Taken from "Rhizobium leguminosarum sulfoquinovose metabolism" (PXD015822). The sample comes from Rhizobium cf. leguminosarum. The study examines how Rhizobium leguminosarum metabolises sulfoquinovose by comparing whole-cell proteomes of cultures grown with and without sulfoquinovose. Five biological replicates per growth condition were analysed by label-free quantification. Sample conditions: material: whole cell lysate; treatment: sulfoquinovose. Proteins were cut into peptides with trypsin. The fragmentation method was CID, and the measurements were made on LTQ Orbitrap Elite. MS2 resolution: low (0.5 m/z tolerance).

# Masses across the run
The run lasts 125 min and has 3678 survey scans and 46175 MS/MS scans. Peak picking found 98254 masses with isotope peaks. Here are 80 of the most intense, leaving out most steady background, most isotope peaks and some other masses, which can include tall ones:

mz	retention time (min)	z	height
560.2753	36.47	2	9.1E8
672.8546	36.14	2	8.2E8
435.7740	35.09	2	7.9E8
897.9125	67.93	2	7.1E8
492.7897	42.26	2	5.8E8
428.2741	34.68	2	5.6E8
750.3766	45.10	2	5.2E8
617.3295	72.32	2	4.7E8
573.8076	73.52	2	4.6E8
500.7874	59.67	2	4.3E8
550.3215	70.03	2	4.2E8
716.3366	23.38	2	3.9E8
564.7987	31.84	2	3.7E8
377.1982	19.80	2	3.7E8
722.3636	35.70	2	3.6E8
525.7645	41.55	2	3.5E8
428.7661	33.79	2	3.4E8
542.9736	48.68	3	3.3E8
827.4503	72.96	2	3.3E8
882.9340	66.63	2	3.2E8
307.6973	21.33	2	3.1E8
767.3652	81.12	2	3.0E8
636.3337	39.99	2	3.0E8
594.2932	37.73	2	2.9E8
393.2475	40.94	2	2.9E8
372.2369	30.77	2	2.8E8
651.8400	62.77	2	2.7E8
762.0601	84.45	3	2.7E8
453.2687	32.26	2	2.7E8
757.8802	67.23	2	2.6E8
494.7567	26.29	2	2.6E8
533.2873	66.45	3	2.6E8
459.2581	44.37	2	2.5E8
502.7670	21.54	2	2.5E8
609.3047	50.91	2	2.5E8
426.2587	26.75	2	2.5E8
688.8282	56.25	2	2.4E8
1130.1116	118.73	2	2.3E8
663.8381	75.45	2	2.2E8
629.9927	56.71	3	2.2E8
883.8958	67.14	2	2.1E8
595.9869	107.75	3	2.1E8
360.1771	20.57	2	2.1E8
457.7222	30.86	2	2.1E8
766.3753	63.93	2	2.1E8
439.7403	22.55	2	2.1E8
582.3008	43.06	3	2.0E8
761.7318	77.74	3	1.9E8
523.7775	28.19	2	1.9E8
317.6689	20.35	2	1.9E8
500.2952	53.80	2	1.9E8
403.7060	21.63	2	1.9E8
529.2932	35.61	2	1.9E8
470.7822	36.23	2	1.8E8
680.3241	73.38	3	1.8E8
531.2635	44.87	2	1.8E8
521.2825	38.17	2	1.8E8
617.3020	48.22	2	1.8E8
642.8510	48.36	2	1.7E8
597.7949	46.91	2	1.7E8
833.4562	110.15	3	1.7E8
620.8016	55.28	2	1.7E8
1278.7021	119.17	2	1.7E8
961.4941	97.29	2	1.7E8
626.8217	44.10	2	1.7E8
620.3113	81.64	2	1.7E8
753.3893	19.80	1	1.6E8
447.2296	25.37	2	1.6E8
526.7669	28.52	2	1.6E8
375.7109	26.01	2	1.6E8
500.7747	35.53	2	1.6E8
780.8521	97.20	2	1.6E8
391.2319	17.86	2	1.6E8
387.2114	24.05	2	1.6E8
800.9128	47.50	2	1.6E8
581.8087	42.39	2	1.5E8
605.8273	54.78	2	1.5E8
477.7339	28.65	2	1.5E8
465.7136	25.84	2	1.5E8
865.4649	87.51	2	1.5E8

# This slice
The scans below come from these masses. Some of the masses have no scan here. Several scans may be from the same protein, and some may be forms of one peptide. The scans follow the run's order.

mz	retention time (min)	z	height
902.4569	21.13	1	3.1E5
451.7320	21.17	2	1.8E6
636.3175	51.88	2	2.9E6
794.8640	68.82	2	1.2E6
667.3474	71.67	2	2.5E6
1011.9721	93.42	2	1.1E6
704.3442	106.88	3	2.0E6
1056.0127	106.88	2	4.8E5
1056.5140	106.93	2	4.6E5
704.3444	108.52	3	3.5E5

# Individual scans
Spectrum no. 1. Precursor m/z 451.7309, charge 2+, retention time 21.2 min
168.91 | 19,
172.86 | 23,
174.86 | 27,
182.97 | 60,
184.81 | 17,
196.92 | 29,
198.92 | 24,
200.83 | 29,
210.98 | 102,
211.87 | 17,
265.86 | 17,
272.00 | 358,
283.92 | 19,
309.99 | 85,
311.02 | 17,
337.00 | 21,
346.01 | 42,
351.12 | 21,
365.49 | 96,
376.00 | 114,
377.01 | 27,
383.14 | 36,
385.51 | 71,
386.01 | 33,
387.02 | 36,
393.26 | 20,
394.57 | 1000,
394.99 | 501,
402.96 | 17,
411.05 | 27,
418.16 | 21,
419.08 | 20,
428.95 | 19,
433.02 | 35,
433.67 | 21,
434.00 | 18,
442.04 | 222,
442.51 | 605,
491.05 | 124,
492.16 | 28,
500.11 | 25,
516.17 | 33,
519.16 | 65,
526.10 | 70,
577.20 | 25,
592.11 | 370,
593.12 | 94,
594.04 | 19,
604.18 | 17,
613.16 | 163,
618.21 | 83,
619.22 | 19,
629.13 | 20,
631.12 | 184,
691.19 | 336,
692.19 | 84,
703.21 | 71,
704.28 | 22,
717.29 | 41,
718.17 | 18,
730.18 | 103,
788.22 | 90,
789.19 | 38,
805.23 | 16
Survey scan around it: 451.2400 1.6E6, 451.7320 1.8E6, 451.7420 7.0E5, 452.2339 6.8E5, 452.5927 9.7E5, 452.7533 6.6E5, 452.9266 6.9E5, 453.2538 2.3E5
Ions assigned: b2 at 172.86 | y1 at 174.86 | y2 at 272.00 | y6²⁺ at 365.49 | y3 at 387.02 | precursor-H2O²⁺ at 442.51 | y4 at 500.11 | b5 at 516.17 | b6-H2O at 613.16 | y5 at 629.13 | b6 at 631.12 | y6 at 730.18
Top candidate: TATEIDPR (95%)
From: Imidazoleglycerol-phosphate dehydratase (hisB, A0A1B1CDD7, Rhizobium leguminosarum)

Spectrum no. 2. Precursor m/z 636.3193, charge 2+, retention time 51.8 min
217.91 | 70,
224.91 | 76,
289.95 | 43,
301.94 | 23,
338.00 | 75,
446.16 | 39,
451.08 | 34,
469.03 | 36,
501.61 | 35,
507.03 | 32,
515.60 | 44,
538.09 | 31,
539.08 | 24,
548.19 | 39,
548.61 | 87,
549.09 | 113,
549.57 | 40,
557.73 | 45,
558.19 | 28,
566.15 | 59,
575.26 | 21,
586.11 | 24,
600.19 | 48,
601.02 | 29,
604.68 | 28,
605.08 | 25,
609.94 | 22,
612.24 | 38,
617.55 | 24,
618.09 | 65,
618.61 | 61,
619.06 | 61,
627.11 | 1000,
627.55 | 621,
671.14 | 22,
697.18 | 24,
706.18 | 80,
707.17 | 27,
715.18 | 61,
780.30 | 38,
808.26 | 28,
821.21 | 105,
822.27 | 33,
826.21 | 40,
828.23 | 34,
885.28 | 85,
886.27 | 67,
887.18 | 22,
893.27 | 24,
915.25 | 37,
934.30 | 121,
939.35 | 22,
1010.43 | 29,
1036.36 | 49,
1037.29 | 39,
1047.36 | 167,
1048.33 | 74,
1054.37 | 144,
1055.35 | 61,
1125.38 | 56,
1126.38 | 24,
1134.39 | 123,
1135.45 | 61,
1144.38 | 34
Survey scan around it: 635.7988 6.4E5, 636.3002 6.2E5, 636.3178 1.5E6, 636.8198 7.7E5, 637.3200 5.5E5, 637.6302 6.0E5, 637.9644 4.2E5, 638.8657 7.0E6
Ions assigned: y2 at 217.91 | b2 at 224.91 | b3 at 338.00 | y4 at 446.16 | b4 at 451.08 | b5-H2O at 548.19 | b5-NH3 at 549.09 | y5-NH3 at 558.19 | b5 at 566.15 | precursor-H2O²⁺ at 627.11 | b6 at 697.18 | y6 at 706.18 | y6 13C at 707.17 | b7-H2O at 808.26 | y7 at 821.21 | y7 13C at 822.27 | b7 at 826.21 | y8 at 934.30 | b8 at 939.35 | b9-H2O at 1036.36 | b9-H2O 13C at 1037.29 | y9 at 1047.36 | y9 13C at 1048.33 | b9 at 1054.37 | b9 13C at 1055.35 | b10 at 1125.38 | b10 13C at 1126.38 | y10 at 1134.39 | y10 13C at 1135.45
Top candidate: HSLIDMEIDAK (99%)
From: Imidazoleglycerol-phosphate dehydratase (hisB, A0A1B1CDD7, Rhizobium leguminosarum)

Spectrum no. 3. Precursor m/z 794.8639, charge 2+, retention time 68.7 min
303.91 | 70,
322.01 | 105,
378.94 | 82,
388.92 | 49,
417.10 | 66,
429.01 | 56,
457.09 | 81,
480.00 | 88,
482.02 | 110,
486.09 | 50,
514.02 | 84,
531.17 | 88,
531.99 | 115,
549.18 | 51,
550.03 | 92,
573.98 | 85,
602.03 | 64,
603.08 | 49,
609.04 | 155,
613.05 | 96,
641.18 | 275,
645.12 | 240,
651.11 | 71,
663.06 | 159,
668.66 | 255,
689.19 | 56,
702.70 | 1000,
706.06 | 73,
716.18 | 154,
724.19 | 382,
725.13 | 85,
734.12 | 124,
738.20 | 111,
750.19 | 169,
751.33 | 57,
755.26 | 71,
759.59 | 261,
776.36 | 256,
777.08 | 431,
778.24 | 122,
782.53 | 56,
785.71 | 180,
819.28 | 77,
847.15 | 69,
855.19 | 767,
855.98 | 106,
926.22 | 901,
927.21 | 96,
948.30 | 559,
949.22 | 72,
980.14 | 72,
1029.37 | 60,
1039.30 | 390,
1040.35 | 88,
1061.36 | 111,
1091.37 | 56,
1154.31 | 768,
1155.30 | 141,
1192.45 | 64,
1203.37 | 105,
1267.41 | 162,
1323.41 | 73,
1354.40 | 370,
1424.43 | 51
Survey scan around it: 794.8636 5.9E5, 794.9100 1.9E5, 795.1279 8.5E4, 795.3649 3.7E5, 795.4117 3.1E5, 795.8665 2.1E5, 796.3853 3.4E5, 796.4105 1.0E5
Ions assigned: b3-H2O at 303.91 | b3 at 322.01 | y3 at 378.94 | b4-H2O at 417.10 | y4 at 480.00 | b5-H2O at 531.99 | b5 at 550.03 | y5 at 609.04 | b6-H2O at 645.12 | b6 at 663.06 | y12-H2O²⁺ at 668.66 | b7-H2O at 716.18 | y6 at 724.19 | y6 13C at 725.13 | b7 at 734.12 | precursor-H2O²⁺ at 785.71 | b8-H2O at 847.15 | y7 at 855.19 | y8 at 926.22 | y8 13C at 927.21 | b9 at 980.14 | y9 at 1039.30 | y9 13C at 1040.35 | b10-H2O at 1091.37 | y10 at 1154.31 | y10 13C at 1155.30 | b11-H2O at 1192.45 | y11 at 1267.41 | b12-H2O at 1323.41 | y12 at 1354.40 | b13-H2O at 1424.43
Top candidate: YASIDLAMDETMTK (99%)
From: Imidazoleglycerol-phosphate dehydratase (hisB, A0A1B1CDD7, Rhizobium leguminosarum)

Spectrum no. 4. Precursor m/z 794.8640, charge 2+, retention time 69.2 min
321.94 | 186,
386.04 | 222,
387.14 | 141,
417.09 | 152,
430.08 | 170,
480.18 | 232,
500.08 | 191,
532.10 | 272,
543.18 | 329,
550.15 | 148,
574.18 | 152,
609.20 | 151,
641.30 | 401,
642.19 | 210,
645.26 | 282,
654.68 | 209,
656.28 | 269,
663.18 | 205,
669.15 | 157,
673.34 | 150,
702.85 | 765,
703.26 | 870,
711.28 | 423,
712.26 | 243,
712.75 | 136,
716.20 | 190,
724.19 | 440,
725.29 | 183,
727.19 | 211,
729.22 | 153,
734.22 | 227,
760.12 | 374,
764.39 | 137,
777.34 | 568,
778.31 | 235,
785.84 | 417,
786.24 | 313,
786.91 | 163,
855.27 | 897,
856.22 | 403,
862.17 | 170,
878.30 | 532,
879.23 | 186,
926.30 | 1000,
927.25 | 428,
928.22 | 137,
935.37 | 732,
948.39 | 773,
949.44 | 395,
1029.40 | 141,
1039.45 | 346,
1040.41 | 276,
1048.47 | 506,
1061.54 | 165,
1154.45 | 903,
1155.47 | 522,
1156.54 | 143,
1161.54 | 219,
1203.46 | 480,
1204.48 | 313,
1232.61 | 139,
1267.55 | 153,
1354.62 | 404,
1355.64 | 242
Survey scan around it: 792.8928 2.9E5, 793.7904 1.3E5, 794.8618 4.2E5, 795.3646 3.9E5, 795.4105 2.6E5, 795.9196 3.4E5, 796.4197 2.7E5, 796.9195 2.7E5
Same precursor as scan 3. Recurring here: scan 3's y5, y6, y7, y8, y9, y10, y11 and y12.
Ions assigned: b3 at 321.94 | b4-H2O at 417.09 | y4 at 480.18 | b5-H2O at 532.10 | b5 at 550.15 | y5 at 609.20 | b6-H2O at 645.26 | b6 at 663.18 | y6 at 724.19 | y6 13C at 725.29 | b7 at 734.22 | precursor-H2O²⁺ at 785.84 | y7 at 855.27 | y7 13C at 856.22 | y8 at 926.30 | y8 13C at 927.25 | y9 at 1039.45 | y9 13C at 1040.41 | y10 at 1154.45 | y10 13C at 1155.47 | y11 at 1267.55 | y12 at 1354.62 | y12 13C at 1355.64
Top candidate: YASIDLAMDETMTK (99%)
From: Imidazoleglycerol-phosphate dehydratase (hisB, A0A1B1CDD7, Rhizobium leguminosarum)

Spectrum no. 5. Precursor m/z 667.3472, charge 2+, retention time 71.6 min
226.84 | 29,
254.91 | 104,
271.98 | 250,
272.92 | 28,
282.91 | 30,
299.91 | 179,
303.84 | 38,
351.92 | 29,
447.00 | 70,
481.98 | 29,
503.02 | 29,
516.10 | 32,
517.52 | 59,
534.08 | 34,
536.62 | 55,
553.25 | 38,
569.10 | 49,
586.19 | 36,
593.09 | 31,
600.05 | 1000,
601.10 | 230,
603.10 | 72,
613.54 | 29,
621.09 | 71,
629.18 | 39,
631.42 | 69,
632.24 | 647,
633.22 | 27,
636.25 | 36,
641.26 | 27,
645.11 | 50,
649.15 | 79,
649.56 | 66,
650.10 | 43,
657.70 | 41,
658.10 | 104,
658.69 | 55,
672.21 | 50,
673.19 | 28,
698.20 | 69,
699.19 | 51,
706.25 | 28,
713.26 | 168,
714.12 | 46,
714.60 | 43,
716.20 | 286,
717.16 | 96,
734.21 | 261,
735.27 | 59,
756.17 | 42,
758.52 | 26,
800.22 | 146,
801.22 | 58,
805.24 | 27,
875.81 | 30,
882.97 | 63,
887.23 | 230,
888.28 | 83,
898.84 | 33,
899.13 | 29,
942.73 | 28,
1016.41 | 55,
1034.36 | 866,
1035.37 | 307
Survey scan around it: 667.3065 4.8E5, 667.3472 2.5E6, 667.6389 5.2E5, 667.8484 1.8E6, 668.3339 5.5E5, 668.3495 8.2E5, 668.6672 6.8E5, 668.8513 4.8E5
Ions assigned: a2 at 271.98 | b2 at 299.91 | b3 at 447.00 | y4 at 503.02 | b4-H2O at 516.10 | b4 at 534.08 | a5 at 593.09 | y5 at 600.05 | y5 13C at 601.10 | b5-H2O at 603.10 | b5 at 621.09 | precursor-H2O²⁺ at 658.10 | y6 at 713.26 | y6 13C at 714.12 | b6-H2O at 716.20 | b6-H2O 13C at 717.16 | b6 at 734.21 | b6 13C at 735.27 | y7 at 800.22 | y7 13C at 801.22 | y8 at 887.23 | y8 13C at 888.28 | y9-H2O at 1016.41 | y9 at 1034.36 | y9 13C at 1035.37
Top candidate: WIFSSIPQAER (99%)
From: Class I SAM-dependent methyltransferase (HLI17_13080, A0A7Y2R4Q0, Rhizobium laguerreae)

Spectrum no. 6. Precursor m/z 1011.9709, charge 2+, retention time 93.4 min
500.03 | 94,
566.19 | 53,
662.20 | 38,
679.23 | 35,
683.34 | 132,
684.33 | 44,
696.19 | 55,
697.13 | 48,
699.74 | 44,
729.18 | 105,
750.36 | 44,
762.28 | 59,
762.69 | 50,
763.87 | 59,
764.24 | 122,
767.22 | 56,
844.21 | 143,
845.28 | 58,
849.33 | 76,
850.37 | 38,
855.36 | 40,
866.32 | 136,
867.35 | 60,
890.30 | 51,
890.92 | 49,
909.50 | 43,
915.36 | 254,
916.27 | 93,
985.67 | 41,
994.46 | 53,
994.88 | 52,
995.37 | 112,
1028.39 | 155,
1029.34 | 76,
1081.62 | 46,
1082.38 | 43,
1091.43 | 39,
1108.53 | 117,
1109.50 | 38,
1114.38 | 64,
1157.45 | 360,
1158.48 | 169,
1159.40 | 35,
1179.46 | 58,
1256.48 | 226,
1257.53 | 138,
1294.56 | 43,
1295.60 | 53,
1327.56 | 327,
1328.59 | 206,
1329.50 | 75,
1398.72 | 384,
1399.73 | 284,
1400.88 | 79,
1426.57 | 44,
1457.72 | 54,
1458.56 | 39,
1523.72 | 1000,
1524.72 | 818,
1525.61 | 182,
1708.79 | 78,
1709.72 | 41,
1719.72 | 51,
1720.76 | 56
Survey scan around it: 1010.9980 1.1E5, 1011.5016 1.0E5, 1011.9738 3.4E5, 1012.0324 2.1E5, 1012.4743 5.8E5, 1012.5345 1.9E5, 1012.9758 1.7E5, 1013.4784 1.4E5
Ions assigned: b5 at 500.03 | y4 at 566.19 | b7-NH3 at 679.23 | b7 at 696.19 | y5 at 729.18 | b8-NH3 at 750.36 | y13²⁺ at 762.28 | b8 at 767.22 | y6 at 844.21 | y6 13C at 845.28 | b9-NH3 at 849.33 | b9-NH3 13C at 850.37 | b9 at 866.32 | b9 13C at 867.35 | y16²⁺ at 890.30 | y7 at 915.36 | y7 13C at 916.27 | b10 at 995.37 | y8 at 1028.39 | y8 13C at 1029.34 | b11-NH3 at 1091.43 | b11 at 1108.53 | b11 13C at 1109.50 | y9 at 1157.45 | y9 13C at 1158.48 | b12 at 1179.46 | y10 at 1256.48 | y10 13C at 1257.53 | b13 at 1294.56 | y11 at 1327.56 | y11 13C at 1328.59 | y12 at 1426.57 | b14 at 1457.72 | b14 13C at 1458.56 | y13 at 1523.72 | y13 13C at 1524.72 | y15 at 1708.79 | y15 13C at 1709.72 | b16 at 1719.72 | b16 13C at 1720.76
Top candidate: NEAGQPVAVEIADYFDER (99%)
From: Class I SAM-dependent methyltransferase (HLI17_13080, A0A7Y2R4Q0, Rhizobium laguerreae)

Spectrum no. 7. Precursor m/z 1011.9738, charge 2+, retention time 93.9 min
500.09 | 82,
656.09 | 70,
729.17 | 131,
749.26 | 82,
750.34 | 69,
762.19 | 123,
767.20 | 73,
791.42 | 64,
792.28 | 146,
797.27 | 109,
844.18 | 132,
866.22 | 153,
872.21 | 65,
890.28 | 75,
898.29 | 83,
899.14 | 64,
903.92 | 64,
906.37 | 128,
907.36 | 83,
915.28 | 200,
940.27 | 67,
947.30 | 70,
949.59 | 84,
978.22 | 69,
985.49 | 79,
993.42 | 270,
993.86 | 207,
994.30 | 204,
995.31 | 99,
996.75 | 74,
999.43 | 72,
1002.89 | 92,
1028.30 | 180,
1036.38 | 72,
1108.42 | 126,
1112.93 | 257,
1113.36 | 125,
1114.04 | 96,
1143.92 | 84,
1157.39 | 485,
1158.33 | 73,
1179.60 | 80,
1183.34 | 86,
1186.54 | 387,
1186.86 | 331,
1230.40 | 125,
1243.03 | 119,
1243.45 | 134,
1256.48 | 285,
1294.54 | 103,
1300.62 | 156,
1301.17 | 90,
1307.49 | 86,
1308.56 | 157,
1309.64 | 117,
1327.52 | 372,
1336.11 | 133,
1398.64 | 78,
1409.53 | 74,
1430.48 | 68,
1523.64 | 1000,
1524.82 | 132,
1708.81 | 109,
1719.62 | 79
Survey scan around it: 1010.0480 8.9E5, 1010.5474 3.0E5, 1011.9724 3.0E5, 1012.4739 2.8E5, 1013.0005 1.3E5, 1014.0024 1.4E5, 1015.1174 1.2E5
Same precursor as scan 6. Shared peaks include that scan's y8, y9, y10, y11, y13, y13²⁺, y15 and y16²⁺.
Ions assigned: b5 at 500.09 | y5 at 729.17 | b8-H2O at 749.26 | y13²⁺ at 762.19 | b8 at 767.20 | y6 at 844.18 | b9 at 866.22 | y16²⁺ at 890.28 | y7-NH3 at 898.29 | y7 at 915.28 | b10-NH3 at 978.22 | precursor-H2O²⁺ at 1002.89 | y8 at 1028.30 | b11 at 1108.42 | y9 at 1157.39 | y9 13C at 1158.33 | b12 at 1179.60 | y10 at 1256.48 | b13 at 1294.54 | y11 at 1327.52 | y12-NH3 at 1409.53 | y13 at 1523.64 | y13 13C at 1524.82 | y15 at 1708.81 | b16 at 1719.62
Top candidate: NEAGQPVAVEIADYFDER (99%)
From: Class I SAM-dependent methyltransferase (HLI17_13080, A0A7Y2R4Q0, Rhizobium laguerreae)

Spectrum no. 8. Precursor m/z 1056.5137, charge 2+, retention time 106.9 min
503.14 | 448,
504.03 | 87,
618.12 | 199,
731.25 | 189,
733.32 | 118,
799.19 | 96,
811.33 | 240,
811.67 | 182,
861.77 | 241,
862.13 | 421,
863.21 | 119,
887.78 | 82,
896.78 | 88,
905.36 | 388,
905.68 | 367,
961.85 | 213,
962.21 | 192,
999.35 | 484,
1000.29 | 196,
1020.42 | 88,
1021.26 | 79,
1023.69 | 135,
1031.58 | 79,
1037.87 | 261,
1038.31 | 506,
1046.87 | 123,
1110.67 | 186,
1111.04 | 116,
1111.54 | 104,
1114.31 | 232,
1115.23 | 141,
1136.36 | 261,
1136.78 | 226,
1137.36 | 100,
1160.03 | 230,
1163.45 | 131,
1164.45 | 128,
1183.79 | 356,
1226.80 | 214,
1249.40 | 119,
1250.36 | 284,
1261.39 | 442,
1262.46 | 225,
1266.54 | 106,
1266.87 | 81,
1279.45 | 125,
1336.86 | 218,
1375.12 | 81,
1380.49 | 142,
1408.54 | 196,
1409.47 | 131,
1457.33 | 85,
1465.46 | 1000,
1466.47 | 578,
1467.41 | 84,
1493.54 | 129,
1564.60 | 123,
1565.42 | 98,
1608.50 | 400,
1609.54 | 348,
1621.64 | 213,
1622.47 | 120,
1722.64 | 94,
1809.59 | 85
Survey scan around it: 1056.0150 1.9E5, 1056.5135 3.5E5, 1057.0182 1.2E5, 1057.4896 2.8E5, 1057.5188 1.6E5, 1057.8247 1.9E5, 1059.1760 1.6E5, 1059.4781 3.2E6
Ions assigned: y4 at 503.14 | y4 13C at 504.03 | y5 at 618.12 | y6 at 731.25 | y12²⁺ at 733.32 | y14²⁺ at 811.33 | y15²⁺ at 861.77 | y7 at 862.13 | y7 13C at 863.21 | y16²⁺ at 905.36 | y17²⁺ at 961.85 | y8 at 999.35 | y8 13C at 1000.29 | precursor-H2O²⁺ at 1046.87 | y9 at 1114.31 | y9 13C at 1115.23 | b12 at 1249.40 | y10 at 1261.39 | y10 13C at 1262.46 | b13 at 1380.49 | y11 at 1408.54 | y11 13C at 1409.47 | y12 at 1465.46 | y12 13C at 1466.47 | b14 at 1493.54 | y13 at 1564.60 | y13 13C at 1565.42 | b15 at 1608.50 | b15 13C at 1609.54 | y14 at 1621.64 | y14 13C at 1622.47 | y15 at 1722.64 | y16 at 1809.59
Top candidate: STISTGVGFFDHMLDQLSR at M+1 (99%)
From: Imidazoleglycerol-phosphate dehydratase (hisB, A0A1B1CDD7, Rhizobium leguminosarum)

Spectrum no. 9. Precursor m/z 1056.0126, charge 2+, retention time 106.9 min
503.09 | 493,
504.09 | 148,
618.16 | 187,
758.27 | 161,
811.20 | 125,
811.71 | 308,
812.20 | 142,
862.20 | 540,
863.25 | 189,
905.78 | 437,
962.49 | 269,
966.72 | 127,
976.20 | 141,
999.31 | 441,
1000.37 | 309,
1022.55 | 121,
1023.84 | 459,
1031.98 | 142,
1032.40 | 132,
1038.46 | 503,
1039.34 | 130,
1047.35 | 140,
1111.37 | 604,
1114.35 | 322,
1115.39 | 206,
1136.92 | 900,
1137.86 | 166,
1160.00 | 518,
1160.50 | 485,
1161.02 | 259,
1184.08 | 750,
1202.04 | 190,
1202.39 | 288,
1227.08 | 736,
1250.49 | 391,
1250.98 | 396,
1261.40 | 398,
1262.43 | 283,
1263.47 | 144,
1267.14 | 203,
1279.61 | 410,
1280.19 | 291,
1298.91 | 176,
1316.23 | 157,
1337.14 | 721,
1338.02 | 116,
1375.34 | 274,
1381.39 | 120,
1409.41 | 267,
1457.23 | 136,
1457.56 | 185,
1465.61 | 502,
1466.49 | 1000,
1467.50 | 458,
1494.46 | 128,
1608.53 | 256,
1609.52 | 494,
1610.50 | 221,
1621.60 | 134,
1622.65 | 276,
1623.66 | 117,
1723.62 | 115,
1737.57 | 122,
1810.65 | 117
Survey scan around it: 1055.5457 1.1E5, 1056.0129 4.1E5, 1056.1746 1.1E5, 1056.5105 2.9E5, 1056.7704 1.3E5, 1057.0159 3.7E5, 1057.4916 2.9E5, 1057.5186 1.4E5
Ions assigned: y4 at 503.09 | y4 13C at 504.09 | y5 at 618.16 | y14²⁺ at 811.71 | y7 at 862.20 | y7 13C at 863.25 | y16²⁺ at 905.78 | y8 at 999.31 | y8 13C at 1000.37 | y9 at 1114.35 | y9 13C at 1115.39 | y10 at 1261.40 | y10 13C at 1262.43 | y12 at 1465.61 | b15 at 1608.53 | y14 at 1621.60
Top candidate: STISTGVGFFDHMLDQLSR (99%)
From: Imidazoleglycerol-phosphate dehydratase (hisB, A0A1B1CDD7, Rhizobium leguminosarum)

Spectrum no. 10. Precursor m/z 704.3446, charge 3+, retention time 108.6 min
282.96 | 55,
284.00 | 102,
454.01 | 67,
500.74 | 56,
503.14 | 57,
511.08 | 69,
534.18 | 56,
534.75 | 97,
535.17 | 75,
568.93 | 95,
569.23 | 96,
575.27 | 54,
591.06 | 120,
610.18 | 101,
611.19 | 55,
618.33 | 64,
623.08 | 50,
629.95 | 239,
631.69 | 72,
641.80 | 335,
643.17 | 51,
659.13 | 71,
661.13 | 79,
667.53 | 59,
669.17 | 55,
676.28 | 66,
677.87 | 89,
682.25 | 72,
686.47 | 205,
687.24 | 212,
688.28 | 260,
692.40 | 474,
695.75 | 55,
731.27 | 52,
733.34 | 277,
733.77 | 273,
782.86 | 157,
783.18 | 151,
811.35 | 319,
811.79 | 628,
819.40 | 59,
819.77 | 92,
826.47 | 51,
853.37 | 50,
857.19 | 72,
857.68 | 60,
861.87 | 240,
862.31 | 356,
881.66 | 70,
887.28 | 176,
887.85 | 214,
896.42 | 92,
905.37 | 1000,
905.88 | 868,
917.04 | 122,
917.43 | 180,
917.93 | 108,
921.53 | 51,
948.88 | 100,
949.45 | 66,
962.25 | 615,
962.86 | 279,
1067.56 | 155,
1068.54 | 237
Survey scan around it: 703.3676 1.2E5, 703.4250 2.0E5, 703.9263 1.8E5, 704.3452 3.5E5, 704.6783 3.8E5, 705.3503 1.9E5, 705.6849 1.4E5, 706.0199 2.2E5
Same neutral mass as scan 9, in a different charge state, but 2 min later. Shared peaks include scan 9's y4, y5, y14²⁺ and y16²⁺.
Ions assigned: y4 at 503.14 | y5 at 618.33 | y17³⁺ at 641.80 | y6 at 731.27 | y12²⁺ at 733.34 | y13²⁺ at 782.86 | y14²⁺ at 811.79 | y15²⁺ at 861.87 | y16-H2O²⁺ at 896.42 | y16²⁺ at 905.37 | y17²⁺ at 962.25
Top candidate: STISTGVGFFDHMLDQLSR (99%)
From: Imidazoleglycerol-phosphate dehydratase (hisB, A0A1B1CDD7, Rhizobium leguminosarum)

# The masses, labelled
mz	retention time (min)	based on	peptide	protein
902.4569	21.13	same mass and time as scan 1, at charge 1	TATEIDPR	hisB
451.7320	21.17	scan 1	TATEIDPR	hisB
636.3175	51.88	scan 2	HSLIDMEIDAK	hisB
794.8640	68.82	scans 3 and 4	YASIDLAMDETMTK	hisB
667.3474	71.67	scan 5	WIFSSIPQAER	Class I SAM-dependent methyltransferase (A0A7Y2R4Q0)
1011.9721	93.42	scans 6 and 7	NEAGQPVAVEIADYFDER	Class I SAM-dependent methyltransferase (A0A7Y2R4Q0)
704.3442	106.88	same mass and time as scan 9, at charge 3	STISTGVGFFDHMLDQLSR	hisB
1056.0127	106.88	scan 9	STISTGVGFFDHMLDQLSR	hisB
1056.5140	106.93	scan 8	STISTGVGFFDHMLDQLSR at M+1	hisB
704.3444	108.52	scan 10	STISTGVGFFDHMLDQLSR	hisB

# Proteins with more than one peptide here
- Scans 1, 2, 3, 4, 8, 9 and 10: 4 peptides of Imidazoleglycerol-phosphate dehydratase (hisB, A0A1B1CDD7, Rhizobium leguminosarum). These scans cover residues 33-62, 97-110 and 182-189 of its 202 residues.
- Scans 5, 6 and 7: 2 peptides of Class I SAM-dependent methyltransferase (HLI17_13080, A0A7Y2R4Q0, Rhizobium laguerreae). These scans cover residues 162-179 and 186-196 of its 261 residues.